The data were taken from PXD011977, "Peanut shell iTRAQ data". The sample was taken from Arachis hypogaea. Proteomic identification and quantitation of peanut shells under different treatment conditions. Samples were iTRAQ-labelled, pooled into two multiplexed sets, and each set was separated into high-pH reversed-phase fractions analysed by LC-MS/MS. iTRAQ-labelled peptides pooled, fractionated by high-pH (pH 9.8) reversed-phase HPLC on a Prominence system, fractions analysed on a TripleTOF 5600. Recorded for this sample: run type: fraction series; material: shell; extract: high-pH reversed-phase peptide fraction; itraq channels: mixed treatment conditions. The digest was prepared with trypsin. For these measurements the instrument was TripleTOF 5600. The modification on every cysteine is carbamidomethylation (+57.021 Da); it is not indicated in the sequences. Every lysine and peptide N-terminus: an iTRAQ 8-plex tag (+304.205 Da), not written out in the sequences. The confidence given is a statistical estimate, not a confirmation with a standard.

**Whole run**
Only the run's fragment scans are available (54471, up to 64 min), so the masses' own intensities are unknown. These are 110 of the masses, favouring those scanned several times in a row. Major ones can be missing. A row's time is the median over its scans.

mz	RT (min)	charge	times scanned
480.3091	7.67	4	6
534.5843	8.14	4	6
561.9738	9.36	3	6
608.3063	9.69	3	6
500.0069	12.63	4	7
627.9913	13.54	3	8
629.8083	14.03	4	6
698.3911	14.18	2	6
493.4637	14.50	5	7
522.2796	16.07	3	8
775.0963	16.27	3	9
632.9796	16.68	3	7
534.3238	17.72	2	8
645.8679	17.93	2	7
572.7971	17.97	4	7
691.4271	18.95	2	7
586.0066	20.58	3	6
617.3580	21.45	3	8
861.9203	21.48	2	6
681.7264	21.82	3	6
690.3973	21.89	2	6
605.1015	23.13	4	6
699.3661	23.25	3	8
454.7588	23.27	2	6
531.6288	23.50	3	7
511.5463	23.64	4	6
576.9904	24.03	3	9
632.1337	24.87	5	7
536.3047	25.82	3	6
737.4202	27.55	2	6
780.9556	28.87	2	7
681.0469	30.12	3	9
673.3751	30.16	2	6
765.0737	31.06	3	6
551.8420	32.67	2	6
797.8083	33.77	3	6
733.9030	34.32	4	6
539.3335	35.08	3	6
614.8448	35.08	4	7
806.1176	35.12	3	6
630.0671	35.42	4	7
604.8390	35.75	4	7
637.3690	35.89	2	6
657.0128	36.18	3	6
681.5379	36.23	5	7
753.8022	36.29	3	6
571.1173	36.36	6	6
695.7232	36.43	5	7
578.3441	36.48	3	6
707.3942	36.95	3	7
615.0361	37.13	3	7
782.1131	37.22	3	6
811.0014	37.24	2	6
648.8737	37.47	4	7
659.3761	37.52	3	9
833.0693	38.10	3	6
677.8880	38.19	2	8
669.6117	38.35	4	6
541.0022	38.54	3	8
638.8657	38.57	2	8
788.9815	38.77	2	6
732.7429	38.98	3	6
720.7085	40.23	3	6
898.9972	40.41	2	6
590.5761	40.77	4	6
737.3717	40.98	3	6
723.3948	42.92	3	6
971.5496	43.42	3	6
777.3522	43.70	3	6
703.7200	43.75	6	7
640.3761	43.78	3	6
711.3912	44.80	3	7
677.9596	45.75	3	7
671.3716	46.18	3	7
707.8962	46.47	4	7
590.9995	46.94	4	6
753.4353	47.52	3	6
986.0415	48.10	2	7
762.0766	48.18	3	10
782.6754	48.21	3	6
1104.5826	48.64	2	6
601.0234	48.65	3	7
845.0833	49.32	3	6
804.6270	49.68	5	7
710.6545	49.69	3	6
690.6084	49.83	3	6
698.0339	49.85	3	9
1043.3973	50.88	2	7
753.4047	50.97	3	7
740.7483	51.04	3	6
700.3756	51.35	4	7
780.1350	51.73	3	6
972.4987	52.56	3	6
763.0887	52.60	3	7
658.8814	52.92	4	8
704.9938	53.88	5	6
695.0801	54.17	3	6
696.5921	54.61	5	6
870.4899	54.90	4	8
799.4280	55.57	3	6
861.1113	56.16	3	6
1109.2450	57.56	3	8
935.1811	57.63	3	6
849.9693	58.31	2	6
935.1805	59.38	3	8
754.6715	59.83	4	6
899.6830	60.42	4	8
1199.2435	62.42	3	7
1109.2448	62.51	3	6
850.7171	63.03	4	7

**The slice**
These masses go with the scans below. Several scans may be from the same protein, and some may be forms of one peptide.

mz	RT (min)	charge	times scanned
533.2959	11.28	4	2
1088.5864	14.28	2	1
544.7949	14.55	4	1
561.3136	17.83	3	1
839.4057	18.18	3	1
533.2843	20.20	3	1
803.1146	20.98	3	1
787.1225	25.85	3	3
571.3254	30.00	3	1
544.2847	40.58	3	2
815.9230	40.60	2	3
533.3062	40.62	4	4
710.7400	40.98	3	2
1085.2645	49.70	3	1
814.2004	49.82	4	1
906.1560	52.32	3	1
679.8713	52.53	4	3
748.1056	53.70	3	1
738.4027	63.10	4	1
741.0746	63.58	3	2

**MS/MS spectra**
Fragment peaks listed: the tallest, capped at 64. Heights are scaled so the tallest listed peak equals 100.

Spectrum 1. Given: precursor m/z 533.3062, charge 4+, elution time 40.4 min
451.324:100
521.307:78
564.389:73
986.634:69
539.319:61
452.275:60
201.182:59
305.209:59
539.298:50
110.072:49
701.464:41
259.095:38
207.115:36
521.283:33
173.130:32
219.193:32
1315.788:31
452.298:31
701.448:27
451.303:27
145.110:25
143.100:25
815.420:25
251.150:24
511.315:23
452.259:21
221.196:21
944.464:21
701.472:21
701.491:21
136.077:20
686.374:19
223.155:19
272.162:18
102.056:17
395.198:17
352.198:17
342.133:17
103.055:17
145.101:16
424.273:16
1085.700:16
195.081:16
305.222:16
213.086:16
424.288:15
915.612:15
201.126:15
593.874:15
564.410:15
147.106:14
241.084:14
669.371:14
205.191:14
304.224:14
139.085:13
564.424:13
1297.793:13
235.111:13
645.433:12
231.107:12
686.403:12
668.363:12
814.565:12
Peptide matches:
1. FSFEETVATLHLK (confidence 99%)
Protein: Water stress and hypersensitive response domain-containing protein (Ahy_A07g031510, A0A445C427)
Peaks accounted for:
451.324	y1 +K
564.410	y2 +L
701.464	y3 +H
986.634	y6 +ATL
1085.700	y7 +V
593.874	y8++ +T
1315.788	y9 +E
452.275	b1 +F
539.319	b2 +S
686.374	b3 +F
815.420	b4 +E
944.464	b5 +E
1297.793	y9-H2O
521.307	b2-H2O
668.363	b3-H2O
424.288	a1
511.315	a2
272.162	TVA internal
352.198	TLH internal
102.056	immonium E
110.072	immonium H

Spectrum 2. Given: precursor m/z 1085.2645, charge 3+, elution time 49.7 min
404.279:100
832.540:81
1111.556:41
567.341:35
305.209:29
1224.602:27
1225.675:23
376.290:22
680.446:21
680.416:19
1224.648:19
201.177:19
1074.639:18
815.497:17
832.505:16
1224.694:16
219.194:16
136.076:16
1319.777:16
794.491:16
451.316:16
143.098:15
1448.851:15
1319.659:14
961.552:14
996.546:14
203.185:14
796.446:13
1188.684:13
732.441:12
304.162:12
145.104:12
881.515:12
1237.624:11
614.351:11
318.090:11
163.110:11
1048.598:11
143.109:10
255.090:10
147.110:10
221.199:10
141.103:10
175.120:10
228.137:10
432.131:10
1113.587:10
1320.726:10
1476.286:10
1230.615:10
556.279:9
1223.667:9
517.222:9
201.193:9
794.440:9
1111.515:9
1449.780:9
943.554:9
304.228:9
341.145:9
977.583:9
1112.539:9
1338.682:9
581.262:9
Peptide matches:
1. VYLNSDDLLLNLQEMNLEPAGKR (confidence 99%)
Protein: Prohibitin (Ahy_B03g067571, A0A445A755)
Peaks accounted for:
175.120	y1 +R
832.540	y5
1074.639	y7 +LE
1188.684	y8 +N
404.279	b1 +V
567.341	b2 +Y
680.416	b3 +L
881.515	b5 +NS
996.546	b6 +D
1111.556	b7 +D
1224.648	b8 +L
815.497	y5-NH3
943.554	y6-H2O
376.290	a1
318.090	SDD internal
136.076	immonium Y

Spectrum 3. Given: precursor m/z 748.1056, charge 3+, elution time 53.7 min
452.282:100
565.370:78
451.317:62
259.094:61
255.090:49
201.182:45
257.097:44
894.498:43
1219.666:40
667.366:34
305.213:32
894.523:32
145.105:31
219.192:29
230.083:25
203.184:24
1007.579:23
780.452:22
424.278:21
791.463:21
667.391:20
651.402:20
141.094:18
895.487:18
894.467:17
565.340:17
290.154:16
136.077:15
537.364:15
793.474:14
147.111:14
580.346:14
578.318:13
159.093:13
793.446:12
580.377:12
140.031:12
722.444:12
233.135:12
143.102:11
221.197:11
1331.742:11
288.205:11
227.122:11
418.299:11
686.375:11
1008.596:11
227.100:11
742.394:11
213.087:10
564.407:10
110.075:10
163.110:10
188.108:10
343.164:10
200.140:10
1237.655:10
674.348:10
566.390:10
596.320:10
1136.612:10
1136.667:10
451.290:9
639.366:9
Peptide matches:
1. FGSALNIETLVAAAEK (confidence 99%)
Protein: CCR4-NOT transcription complex subunit (Ahy_A02g009473, A0A445EHC9)
Peaks accounted for:
451.317	y1 +K
651.402	y3 +AE
722.444	y4 +A
793.474	y5 +A
452.282	b1 +F
667.366	b4 +GSA
780.452	b5 +L
894.498	b6 +N
1007.579	b7 +I
1136.612	b8 +E
1237.655	b9 +T
578.318	b3-H2O
1219.666	b9-H2O
424.278	a1
343.164	AAAE internal
305.213	cleaved tag

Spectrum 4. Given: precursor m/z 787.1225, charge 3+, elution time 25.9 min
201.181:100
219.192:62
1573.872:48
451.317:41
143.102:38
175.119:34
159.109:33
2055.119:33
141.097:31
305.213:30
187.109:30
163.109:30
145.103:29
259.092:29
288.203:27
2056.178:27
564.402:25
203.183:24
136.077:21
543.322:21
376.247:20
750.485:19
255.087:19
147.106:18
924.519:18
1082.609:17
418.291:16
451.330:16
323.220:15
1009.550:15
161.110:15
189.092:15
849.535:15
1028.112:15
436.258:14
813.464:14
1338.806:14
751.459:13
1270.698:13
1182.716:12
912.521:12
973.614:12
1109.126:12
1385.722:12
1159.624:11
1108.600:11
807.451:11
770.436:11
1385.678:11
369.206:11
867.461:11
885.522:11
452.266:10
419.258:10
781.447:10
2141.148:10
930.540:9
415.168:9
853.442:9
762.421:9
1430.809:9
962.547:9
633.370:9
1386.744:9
Peptide matches:
1. SLLTVRPETETPVSAVSIR (confidence 90%)
Protein: CNNM transmembrane domain-containing protein (Ahy_B01g055853, A0A445AXC5)
Peaks accounted for:
175.119	y1 +R
288.203	y2 +I
1159.624	y11
1385.722	y13 +PE
1430.809	b10
912.521	y9-NH3
762.421	y14-H2O++
1182.716	b8-H2O
2055.119	b17-NH3
781.447	p-NH3+++
305.213	cleaved tag

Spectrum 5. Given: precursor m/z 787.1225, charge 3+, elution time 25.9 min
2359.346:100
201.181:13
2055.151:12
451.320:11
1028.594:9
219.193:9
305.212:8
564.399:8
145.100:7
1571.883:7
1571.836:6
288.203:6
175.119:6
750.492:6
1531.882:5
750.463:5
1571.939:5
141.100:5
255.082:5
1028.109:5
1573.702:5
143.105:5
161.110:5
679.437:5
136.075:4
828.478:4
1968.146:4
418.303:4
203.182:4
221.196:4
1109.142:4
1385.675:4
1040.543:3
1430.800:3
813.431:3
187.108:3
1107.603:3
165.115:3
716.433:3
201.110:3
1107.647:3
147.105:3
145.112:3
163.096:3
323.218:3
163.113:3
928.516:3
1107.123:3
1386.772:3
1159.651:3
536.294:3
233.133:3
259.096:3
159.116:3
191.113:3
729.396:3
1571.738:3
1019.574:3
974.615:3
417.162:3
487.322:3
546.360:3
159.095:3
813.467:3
Same precursor as scan 4 and at about the same time. The peaks in common include scan 4's b10, y1 and y2.
Peptide matches:
1. SLLTVRPETETPVSAVSIR (confidence 90%)
Protein: CNNM transmembrane domain-containing protein (Ahy_B01g055853, A0A445AXC5)
Peaks accounted for:
175.119	y1 +R
288.203	y2 +I
828.478	y8
1159.651	y11 +TET
1968.146	y18
974.615	b6
1430.800	b10
1531.882	b11 +T
487.322	b2-H2O
2055.151	b17-NH3
2359.346	p
305.212	cleaved tag

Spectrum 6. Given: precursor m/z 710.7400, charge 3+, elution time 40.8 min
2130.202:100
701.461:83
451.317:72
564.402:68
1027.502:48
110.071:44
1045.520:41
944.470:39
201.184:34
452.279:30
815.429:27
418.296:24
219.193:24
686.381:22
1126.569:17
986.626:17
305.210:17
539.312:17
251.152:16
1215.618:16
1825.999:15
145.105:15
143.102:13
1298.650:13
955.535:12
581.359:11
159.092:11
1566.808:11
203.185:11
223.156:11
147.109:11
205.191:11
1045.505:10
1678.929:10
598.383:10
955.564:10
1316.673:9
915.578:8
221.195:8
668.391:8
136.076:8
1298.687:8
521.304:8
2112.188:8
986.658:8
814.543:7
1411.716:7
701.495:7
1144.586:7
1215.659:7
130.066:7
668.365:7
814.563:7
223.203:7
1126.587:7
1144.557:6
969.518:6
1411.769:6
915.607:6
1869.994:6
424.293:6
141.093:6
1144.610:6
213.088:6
Same neutral mass as scan 1, in a different charge state and at about the same time. Shared peaks include scan 1's b2, b3, b4, b5, y1, y2, y3 and y6.
Peptide matches:
1. FSFEETVATLHLK (confidence 99%)
Protein: Water stress and hypersensitive response domain-containing protein (Ahy_A07g031510, A0A445C427)
Peaks accounted for:
451.317	y1 +K
564.402	y2 +L
701.461	y3 +H
814.543	y4 +L
915.607	y5 +T
986.626	y6 +A
1678.929	y12
452.279	b1 +F
539.312	b2 +S
686.381	b3 +F
815.429	b4 +E
944.470	b5 +E
1045.520	b6 +T
1144.586	b7 +V
1215.618	b8 +A
1316.673	b9 +T
1566.808	b11 +LH
521.304	b2-H2O
668.365	b3-H2O
1027.502	b6-H2O
1126.569	b7-H2O
1298.650	b9-H2O
1411.716	b10-H2O
424.293	a1
2130.202	p
223.156	LH-CO internal
251.152	LH internal
110.071	immonium H
305.210	cleaved tag

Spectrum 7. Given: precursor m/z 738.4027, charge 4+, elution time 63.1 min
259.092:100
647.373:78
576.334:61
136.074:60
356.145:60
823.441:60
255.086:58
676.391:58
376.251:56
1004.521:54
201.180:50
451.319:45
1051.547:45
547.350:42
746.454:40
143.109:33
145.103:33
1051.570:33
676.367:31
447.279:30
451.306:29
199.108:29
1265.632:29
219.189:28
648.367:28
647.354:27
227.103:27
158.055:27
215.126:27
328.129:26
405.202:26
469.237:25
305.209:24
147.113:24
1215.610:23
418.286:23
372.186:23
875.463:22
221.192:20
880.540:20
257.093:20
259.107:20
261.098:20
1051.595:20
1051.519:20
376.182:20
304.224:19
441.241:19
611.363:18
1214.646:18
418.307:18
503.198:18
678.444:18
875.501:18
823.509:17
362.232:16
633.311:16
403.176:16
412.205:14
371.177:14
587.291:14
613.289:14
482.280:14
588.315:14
Peptide matches:
1. IEEFIDYLFPEEIQTTNLK (confidence 90%)
Protein: Crooked neck-like protein (Ahy_A07g032393, A0A445C6Q2)
Peaks accounted for:
451.319	y1 +K
678.444	y3 +NL
880.540	y5 +TT
418.307	b1 +I
547.350	b2 +E
676.391	b3 +E
823.441	b4 +F
1051.570	b6 +ID
1214.646	b7 +Y
136.074	immonium Y

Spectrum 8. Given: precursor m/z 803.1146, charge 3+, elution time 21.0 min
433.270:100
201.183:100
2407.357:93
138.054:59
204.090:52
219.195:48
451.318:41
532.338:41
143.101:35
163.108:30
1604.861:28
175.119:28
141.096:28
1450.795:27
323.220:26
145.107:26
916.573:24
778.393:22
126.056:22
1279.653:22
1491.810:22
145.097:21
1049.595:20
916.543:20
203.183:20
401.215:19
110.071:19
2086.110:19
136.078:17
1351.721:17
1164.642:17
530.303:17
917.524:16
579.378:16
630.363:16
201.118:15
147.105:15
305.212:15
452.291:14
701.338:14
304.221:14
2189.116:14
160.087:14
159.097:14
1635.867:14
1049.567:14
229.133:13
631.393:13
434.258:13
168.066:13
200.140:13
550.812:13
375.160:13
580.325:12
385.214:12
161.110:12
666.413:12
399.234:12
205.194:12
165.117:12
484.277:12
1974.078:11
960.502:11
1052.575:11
Peptide matches:
1. QVVGLDLVDDESKPER (confidence 99%)
Protein: AMP deaminase (Ahy_A02g006686, A0A445EAL7)
Peaks accounted for:
175.119	y1 +R
401.215	y3 +PE
1049.595	y6 +ESK
1279.653	y8 +DD
1491.810	y10 +LV
433.270	b1 +Q
532.338	b2 +V
916.543	b6
1052.575	b14++
305.212	cleaved tag

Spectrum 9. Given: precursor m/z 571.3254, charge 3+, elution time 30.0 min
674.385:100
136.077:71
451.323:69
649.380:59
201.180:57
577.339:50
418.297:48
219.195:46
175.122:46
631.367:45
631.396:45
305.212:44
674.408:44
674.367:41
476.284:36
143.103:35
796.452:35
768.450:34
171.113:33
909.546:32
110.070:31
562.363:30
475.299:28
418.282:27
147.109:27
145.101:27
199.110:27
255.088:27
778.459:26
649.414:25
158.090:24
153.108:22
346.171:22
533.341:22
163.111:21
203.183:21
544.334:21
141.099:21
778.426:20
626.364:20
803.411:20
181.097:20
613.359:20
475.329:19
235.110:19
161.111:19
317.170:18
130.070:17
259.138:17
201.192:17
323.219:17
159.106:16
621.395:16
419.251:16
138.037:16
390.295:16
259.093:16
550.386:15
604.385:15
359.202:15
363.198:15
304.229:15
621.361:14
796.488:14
Peptide matches:
1. LGSSFLEPTISTR (confidence 50%)
2. IGSSFLEPTISTR (confidence 50%)
Protein: CCR4-NOT transcription complex subunit (Ahy_A02g009473, A0A445EHC9)
Peaks accounted for, taking the likeliest candidate:
175.122	y1 +R
363.198	y3 +ST
476.284	y4 +I
577.339	y5 +T
674.385	y6 +P
803.411	y7 +E
418.297	b1 +L
649.380	b4 +GSS
796.452	b5 +F
909.546	b6 +L
158.090	y1-NH3
259.138	y2-NH3
346.171	y3-NH3
544.334	b3-H2O
631.367	b4-H2O
778.426	b5-H2O
390.295	a1
305.212	cleaved tag

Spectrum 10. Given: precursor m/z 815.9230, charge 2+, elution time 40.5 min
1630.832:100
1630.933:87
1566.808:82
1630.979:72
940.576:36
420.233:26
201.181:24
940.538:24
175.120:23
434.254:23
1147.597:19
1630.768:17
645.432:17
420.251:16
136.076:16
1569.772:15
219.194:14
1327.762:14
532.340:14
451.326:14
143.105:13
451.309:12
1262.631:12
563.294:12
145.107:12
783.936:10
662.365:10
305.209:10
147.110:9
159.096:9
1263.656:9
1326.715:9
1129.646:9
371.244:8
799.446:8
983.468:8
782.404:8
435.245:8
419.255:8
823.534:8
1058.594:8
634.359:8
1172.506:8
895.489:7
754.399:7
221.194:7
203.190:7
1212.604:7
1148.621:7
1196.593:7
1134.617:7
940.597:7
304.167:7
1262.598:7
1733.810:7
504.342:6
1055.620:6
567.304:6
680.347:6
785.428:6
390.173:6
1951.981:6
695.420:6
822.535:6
Peptide matches:
1. DFGSALWDM[Oxidation]IR (confidence 90%)
Protein: Water stress and hypersensitive response domain-containing protein (Ahy_A07g031510, A0A445C427)
Peaks accounted for:
175.120	y1 +R
435.245	y3 +M[Oxidation]I
567.304	b2 +DF
782.404	b5 +GSA
895.489	b6 +L
1196.593	b8 +WD
371.244	y3-CH4SO
1147.597	y10-CH4SO
1630.832	p

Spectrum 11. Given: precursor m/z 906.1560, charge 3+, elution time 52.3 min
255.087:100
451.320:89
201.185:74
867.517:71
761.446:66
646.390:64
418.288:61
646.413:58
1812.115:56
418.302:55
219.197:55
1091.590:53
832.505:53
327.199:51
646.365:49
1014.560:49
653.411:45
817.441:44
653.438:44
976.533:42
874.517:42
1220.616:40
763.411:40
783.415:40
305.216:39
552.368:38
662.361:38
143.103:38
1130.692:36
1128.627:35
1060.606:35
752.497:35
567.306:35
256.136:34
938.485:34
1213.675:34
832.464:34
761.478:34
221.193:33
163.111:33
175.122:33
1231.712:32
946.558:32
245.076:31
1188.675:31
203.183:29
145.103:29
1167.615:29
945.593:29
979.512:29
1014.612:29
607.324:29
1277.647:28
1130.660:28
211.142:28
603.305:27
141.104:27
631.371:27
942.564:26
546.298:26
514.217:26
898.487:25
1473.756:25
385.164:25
Peptide matches:
1. IIDWINATNGTAGAFDVTTK (confidence 99%)
Protein: alpha-amylase (Ahy_B03g062616, A0A444ZUQ8)
Peaks accounted for:
451.320	y1 +K
552.368	y2 +T
653.411	y3 +T
752.497	y4 +V
867.517	y5 +D
1014.560	y6 +F
1213.675	y9 +AGA
418.302	b1 +I
646.413	b3 +ID
832.505	b4 +W
945.593	b5 +I
1130.660	b7 +NA
1231.712	b8 +T
305.216	cleaved tag

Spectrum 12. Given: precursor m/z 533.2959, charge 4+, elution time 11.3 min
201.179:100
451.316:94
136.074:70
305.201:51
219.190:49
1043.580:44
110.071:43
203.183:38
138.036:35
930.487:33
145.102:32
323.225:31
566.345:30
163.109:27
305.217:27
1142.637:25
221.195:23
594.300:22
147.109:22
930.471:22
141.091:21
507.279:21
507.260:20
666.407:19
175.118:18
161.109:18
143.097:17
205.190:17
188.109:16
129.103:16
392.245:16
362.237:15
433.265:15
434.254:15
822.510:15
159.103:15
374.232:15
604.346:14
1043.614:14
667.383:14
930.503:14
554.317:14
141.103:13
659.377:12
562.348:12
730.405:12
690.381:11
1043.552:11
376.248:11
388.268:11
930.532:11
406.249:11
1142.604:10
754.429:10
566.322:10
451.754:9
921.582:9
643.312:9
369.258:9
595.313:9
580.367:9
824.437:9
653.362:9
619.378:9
Peptide matches:
1. RPGDAEIVYASTDK (confidence 99%)
Protein: UDP-glucose 4-epimerase (Ahy_B03g064475, A0A444ZZN3)
Peaks accounted for:
451.316	y1 +K
566.345	y2 +D
667.383	y3 +T
754.429	y4 +S
730.405	b4
930.487	b6 +AE
1043.580	b7 +I
1142.637	b8 +V
653.362	b9++ +Y
136.074	immonium Y

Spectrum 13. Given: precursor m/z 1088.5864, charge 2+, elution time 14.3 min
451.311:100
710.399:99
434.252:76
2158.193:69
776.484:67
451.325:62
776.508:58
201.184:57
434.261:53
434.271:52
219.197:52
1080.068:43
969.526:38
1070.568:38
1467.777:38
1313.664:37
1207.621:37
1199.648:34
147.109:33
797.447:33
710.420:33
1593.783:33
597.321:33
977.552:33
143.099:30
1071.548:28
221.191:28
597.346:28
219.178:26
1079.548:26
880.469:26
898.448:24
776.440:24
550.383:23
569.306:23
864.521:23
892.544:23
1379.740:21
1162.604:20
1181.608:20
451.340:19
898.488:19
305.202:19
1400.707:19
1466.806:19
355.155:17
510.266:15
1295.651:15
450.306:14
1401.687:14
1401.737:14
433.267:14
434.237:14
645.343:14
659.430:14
Peptide matches:
1. EYISTATENSPEVK (confidence 99%)
Protein: Protein FATTY ACID EXPORT 3 (Ahy_A04g018754, A0A445DEH9)
Peaks accounted for:
451.325	y1 +K
550.383	y2 +V
776.484	y4 +PE
977.552	y6 +NS
1379.740	y10
434.252	b1 +E
597.321	b2 +Y
710.399	b3 +I
797.447	b4 +S
898.488	b5 +T
969.526	b6 +A
1070.568	b7 +T
1313.664	b9 +EN
1400.707	b10 +S
880.469	b5-H2O
1181.608	b8-H2O
1295.651	b9-H2O
1080.068	p-NH3++

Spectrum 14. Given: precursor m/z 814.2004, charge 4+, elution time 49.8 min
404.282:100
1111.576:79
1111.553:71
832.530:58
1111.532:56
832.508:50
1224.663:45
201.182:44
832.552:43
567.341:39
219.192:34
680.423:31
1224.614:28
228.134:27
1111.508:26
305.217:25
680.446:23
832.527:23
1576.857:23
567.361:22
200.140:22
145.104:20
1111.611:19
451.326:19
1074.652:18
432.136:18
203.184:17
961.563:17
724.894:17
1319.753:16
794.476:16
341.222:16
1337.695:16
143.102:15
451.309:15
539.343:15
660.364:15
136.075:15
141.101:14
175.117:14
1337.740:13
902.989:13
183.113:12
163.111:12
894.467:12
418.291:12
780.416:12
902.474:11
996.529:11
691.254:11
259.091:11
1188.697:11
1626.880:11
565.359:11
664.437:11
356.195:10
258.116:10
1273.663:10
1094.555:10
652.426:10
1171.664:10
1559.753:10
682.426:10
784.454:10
Same neutral mass as scan 2, in a different charge state and at about the same time. Shared peaks include that scan's b3, b6, b7, b8, y1, y5, y7 and y8.
Peptide matches:
1. VYLNSDDLLLNLQEMNLEPAGKR (confidence 99%)
Protein: Prohibitin (Ahy_B03g067571, A0A445A755)
Peaks accounted for:
175.117	y1 +R
664.437	y3 +GK
832.530	y5 +PA
961.563	y6 +E
1074.652	y7 +L
1188.697	y8 +N
1319.753	y9 +M
660.364	y9++
724.894	y10++ +E
1576.857	y11 +Q
902.474	y13++ +NL
404.282	b1 +V
567.341	b2 +Y
680.423	b3 +L
794.476	b4 +N
996.529	b6 +SD
1111.553	b7 +D
1224.663	b8 +L
1337.740	b9 +L
1171.664	y8-NH3
780.416	y11-NH3++
539.343	a2
652.426	a3
200.140	LN-CO internal
228.134	LN internal
432.136	NSDD internal
136.075	immonium Y

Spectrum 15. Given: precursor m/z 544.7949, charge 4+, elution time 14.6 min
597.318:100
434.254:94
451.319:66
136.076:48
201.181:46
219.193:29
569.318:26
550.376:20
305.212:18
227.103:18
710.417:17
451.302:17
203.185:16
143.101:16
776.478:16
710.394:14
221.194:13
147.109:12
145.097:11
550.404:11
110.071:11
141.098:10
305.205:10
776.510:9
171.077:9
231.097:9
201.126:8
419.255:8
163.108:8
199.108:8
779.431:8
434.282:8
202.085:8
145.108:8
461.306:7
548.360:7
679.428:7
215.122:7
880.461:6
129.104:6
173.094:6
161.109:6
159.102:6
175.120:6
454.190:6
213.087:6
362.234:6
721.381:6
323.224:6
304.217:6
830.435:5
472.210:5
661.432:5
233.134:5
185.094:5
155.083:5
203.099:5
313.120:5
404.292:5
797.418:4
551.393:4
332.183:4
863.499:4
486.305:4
Same neutral mass as scan 13, in a different charge state and at about the same time. The peaks in common include scan 13's b1, b2, b3, y1, y2 and y4.
Peptide matches:
1. EYISTATENSPEVK (confidence 99%)
Protein: Protein FATTY ACID EXPORT 3 (Ahy_A04g018754, A0A445DEH9)
Peaks accounted for:
451.319	y1 +K
550.376	y2 +V
679.428	y3 +E
776.478	y4 +P
863.499	y5 +S
434.254	b1 +E
597.318	b2 +Y
710.394	b3 +I
779.431	b4-H2O
880.461	b5-H2O
569.318	a2
199.108	PE-CO internal
213.087	TE-H2O internal
227.103	PE internal
231.097	TE internal
136.076	immonium Y
305.212	cleaved tag

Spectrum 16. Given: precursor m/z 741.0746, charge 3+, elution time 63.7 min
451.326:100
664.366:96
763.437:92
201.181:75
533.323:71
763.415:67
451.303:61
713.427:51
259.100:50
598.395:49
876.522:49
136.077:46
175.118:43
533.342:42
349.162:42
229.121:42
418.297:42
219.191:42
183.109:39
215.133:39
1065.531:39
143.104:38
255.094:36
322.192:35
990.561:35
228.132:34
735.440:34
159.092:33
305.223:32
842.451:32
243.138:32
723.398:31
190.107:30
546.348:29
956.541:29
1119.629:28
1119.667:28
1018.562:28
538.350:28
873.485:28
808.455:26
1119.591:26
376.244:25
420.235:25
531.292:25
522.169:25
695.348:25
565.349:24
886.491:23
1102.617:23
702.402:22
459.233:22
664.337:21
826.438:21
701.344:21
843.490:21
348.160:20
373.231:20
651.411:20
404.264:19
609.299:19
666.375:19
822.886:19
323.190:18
Peptide matches:
1. IDMVLNEFLEDFK (confidence 99%)
Protein: (+)-neomenthol dehydrogenase (Ahy_A02g009446, A0A445EH43)
Peaks accounted for:
451.326	y1 +K
598.395	y2 +F
713.427	y3 +D
842.451	y4 +E
1102.617	y6 +FL
418.297	b1 +I
533.323	b2 +D
664.366	b3 +M
763.437	b4 +V
876.522	b5 +L
990.561	b6 +N
1119.591	b7 +E
664.337	y8-H2O++
735.440	a4
459.233	DMVL internal

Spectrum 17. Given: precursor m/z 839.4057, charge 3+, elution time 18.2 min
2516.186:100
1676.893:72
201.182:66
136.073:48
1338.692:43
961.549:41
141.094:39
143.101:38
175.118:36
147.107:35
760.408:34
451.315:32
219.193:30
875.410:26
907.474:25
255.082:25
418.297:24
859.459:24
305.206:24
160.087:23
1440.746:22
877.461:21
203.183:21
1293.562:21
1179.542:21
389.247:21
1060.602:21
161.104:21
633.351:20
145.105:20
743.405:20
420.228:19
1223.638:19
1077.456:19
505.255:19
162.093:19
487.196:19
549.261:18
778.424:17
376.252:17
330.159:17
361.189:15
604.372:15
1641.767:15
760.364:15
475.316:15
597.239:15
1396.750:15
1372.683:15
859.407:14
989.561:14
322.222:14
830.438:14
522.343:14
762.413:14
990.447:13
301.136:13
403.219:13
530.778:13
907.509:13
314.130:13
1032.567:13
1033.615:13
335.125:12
Peptide matches:
1. DRWGGLAYDTSDDQQDITR (confidence 99%)
Protein: Ribulose bisphosphate carboxylase/oxygenase activase, chloroplastic (Ahy_B02g060813, A0A445AJL0)
Peaks accounted for:
175.118	y1 +R
389.247	y3 +IT
760.408	y6 +QQD
875.410	y7 +D
990.447	y8 +D
1293.562	y11 +DTS
762.413	b3 +DRW
989.561	b6 +GGL
1060.602	b7 +A
1223.638	b8 +Y
1338.692	b9 +D
1641.767	b12 +TSD
961.549	a6
2516.186	p
136.073	immonium Y

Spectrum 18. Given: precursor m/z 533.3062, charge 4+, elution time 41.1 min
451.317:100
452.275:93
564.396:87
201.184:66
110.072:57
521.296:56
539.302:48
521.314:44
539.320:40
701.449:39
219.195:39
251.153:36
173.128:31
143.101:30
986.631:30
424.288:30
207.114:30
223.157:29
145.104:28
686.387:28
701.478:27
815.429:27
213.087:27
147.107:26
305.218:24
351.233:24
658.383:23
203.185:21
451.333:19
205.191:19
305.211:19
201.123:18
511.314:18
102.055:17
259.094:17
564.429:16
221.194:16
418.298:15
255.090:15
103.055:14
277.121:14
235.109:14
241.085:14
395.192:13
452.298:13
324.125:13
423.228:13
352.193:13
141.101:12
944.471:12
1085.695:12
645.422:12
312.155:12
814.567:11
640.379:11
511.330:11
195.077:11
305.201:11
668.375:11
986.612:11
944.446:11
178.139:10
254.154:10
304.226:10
The same precursor as scan 1. Shared peaks include scan 1's b3, b4, b5, y1, y2, y3, y6 and y7.
Peptide matches:
1. FSFEETVATLHLK (confidence 99%)
Protein: Water stress and hypersensitive response domain-containing protein (Ahy_A07g031510, A0A445C427)
Peaks accounted for:
451.317	y1 +K
564.396	y2 +L
701.449	y3 +H
351.233	y3++
986.631	y6 +ATL
1085.695	y7 +V
452.275	b1 +F
539.320	b2 +S
686.387	b3 +F
815.429	b4 +E
944.471	b5 +E
521.296	b2-H2O
668.375	b3-H2O
424.288	a1
511.314	a2
658.383	a3
173.128	TV-CO internal
201.123	TV internal
207.114	SF-CO internal
235.109	SF internal
259.094	EE internal
102.055	immonium E
110.072	immonium H
305.211	cleaved tag

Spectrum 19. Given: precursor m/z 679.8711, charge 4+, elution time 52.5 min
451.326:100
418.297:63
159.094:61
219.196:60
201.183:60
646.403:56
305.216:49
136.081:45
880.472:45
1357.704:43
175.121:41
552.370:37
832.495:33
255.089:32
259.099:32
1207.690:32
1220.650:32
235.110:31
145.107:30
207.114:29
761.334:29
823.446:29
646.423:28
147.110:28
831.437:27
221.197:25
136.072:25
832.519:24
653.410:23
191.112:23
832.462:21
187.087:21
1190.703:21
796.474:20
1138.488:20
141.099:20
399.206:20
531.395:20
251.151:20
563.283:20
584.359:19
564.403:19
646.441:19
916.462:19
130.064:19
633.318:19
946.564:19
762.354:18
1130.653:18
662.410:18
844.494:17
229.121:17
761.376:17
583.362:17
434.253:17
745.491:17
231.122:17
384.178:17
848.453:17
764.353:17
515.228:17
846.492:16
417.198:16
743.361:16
Same neutral mass as scan 11, in a different charge state and at about the same time. The peaks in common include scan 11's b1, b3, b4, b7, y1, y2 and y3.
Peptide matches:
1. IIDWINATNGTAGAFDVTTK (confidence 90%)
Protein: alpha-amylase (Ahy_B03g062616, A0A444ZUQ8)
Peaks accounted for:
451.326	y1 +K
552.370	y2 +T
653.410	y3 +T
434.253	y5++ +DV
418.297	b1 +I
646.403	b3 +ID
832.495	b4 +W
1130.653	b7 +INA
417.198	DVTT internal
159.094	immonium W
305.216	cleaved tag

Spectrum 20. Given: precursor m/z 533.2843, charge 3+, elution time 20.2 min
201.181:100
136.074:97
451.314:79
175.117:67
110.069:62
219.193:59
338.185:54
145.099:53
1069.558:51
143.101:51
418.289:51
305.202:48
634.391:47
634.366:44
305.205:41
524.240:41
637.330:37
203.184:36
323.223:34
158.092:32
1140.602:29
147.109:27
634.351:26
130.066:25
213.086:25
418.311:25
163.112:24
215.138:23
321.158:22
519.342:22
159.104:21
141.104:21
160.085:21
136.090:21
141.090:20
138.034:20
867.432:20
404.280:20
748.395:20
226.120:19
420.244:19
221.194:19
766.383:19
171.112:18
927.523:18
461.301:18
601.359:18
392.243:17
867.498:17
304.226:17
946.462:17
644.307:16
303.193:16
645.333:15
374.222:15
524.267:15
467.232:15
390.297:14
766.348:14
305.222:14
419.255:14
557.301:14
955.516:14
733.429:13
Peptide matches:
1. ITDPTELGEYR (confidence 99%)
Protein: Crooked neck-like protein (Ahy_A07g032393, A0A445C6Q2)
Peaks accounted for:
175.117	y1 +R
338.185	y2 +Y
467.232	y3 +E
524.240	y4 +G
637.330	y5 +L
766.383	y6 +E
867.432	y7 +T
418.289	b1 +I
519.342	b2 +T
634.366	b3 +D
158.092	y1-NH3
321.158	y2-NH3
946.462	y8-H2O
390.297	a1
136.074	immonium Y

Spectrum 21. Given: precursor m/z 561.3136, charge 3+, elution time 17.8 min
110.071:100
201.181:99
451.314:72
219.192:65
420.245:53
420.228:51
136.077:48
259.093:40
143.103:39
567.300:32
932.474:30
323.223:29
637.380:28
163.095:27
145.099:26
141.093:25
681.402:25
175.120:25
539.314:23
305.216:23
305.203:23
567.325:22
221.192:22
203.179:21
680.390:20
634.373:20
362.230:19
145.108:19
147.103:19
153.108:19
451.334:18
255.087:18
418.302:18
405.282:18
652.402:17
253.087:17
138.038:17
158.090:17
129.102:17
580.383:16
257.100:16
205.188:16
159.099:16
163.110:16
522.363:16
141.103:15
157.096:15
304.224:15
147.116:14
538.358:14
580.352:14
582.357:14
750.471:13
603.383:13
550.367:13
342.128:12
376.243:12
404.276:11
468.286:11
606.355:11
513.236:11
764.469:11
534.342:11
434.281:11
Peptide matches:
1. DFIHDIGEK (confidence 99%)
Protein: Water stress and hypersensitive response domain-containing protein (Ahy_A07g031510, A0A445C427)
Peaks accounted for:
451.314	y1 +K
580.352	y2 +E
637.380	y3 +G
750.471	y4 +I
420.245	b1 +D
567.300	b2 +F
680.390	b3 +I
932.474	b5 +HD
539.314	a2
652.402	a3
110.071	immonium H

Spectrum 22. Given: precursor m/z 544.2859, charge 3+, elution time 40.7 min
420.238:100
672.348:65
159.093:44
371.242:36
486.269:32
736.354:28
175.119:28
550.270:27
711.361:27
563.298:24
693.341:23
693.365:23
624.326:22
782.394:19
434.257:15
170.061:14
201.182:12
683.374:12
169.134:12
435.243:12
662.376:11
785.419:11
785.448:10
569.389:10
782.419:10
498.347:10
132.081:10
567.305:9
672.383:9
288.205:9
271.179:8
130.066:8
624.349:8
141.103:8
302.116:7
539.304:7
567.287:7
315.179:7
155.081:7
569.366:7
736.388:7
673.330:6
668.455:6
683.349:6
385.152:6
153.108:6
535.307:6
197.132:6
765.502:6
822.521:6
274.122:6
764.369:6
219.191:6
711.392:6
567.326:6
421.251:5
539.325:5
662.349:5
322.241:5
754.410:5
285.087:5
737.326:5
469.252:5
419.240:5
The same neutral mass as scan 10, at another charge and at about the same time. The peaks in common include scan 10's b2, b5, y1 and y3.
Peptide matches:
1. DFGSALWDM[Oxidation]IR (confidence 90%)
Protein: Water stress and hypersensitive response domain-containing protein (Ahy_A07g031510, A0A445C427)
Peaks accounted for:
175.119	y1 +R
288.205	y2 +I
435.243	y3 +M[Oxidation]
550.270	y4 +D
736.354	y5 +W
420.238	b1 +D
567.305	b2 +F
624.326	b3 +G
711.361	b4 +S
782.394	b5 +A
271.179	y2-NH3
371.242	y3-CH4SO
486.269	y4-CH4SO
672.348	y5-CH4SO
693.341	b4-H2O
539.304	a2
302.116	WD internal
159.093	immonium W

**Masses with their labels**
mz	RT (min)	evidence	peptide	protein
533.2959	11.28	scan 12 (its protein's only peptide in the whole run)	RPGDAEIVYASTDK	UDP-glucose 4-epimerase (A0A444ZZN3) (rests on one peptide)
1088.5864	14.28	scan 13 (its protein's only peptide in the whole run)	EYISTATENSPEVK	Protein FATTY ACID EXPORT 3 (A0A445DEH9) (rests on one peptide)
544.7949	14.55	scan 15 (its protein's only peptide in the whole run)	EYISTATENSPEVK	Protein FATTY ACID EXPORT 3 (A0A445DEH9) (rests on one peptide)
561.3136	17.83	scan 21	DFIHDIGEK	Water stress and hypersensitive response domain-containing protein (A0A445C427)
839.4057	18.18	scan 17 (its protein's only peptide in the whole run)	DRWGGLAYDTSDDQQDITR	Ribulose bisphosphate carboxylase/oxygenase activase, chloroplastic (A0A445AJL0) (rests on one peptide)
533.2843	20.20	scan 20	ITDPTELGEYR	Crooked neck-like protein (A0A445C6Q2)
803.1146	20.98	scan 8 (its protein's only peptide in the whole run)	QVVGLDLVDDESKPER	AMP deaminase (A0A445EAL7) (rests on one peptide)
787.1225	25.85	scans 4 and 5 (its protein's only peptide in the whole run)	SLLTVRPETETPVSAVSIR	CNNM transmembrane domain-containing protein (A0A445AXC5) (rests on one peptide)
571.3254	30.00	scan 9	LGSSFLEPTISTR (I or L uncertain)	CCR4-NOT transcription complex subunit (A0A445EHC9)
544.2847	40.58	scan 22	DFGSALWDM[Oxidation]IR	Water stress and hypersensitive response domain-containing protein (A0A445C427)
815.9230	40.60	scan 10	DFGSALWDM[Oxidation]IR	Water stress and hypersensitive response domain-containing protein (A0A445C427)
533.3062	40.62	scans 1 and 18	FSFEETVATLHLK	Water stress and hypersensitive response domain-containing protein (A0A445C427)
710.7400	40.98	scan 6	FSFEETVATLHLK	Water stress and hypersensitive response domain-containing protein (A0A445C427)
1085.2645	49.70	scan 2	VYLNSDDLLLNLQEMNLEPAGKR	Prohibitin (A0A445A755)
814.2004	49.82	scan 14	VYLNSDDLLLNLQEMNLEPAGKR	Prohibitin (A0A445A755)
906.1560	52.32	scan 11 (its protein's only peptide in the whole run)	IIDWINATNGTAGAFDVTTK	alpha-amylase (A0A444ZUQ8) (rests on one peptide)
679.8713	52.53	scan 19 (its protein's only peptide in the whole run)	IIDWINATNGTAGAFDVTTK	alpha-amylase (A0A444ZUQ8) (rests on one peptide)
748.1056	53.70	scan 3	FGSALNIETLVAAAEK	CCR4-NOT transcription complex subunit (A0A445EHC9)
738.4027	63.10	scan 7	IEEFIDYLFPEEIQTTNLK	Crooked neck-like protein (A0A445C6Q2)
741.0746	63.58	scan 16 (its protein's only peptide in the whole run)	IDMVLNEFLEDFK	(+)-neomenthol dehydrogenase (A0A445EH43) (rests on one peptide)

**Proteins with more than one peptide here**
- Scans 1, 6, 10, 18, 21 and 22: 3 peptides of Water stress and hypersensitive response domain-containing protein (Ahy_A07g031510, A0A445C427). These scans cover residues 38-46, 194-206 and 260-270 of its 324 residues.
- Scans 3 and 9: 2 peptides of CCR4-NOT transcription complex subunit (Ahy_A02g009473, A0A445EHC9). These scans cover residues 956-971 and 1632-1644 of its 2411 residues.
- Scans 7 and 20: 2 peptides of Crooked neck-like protein (Ahy_A07g032393, A0A445C6Q2). These scans cover residues 63-73 and 660-678 of its 697 residues.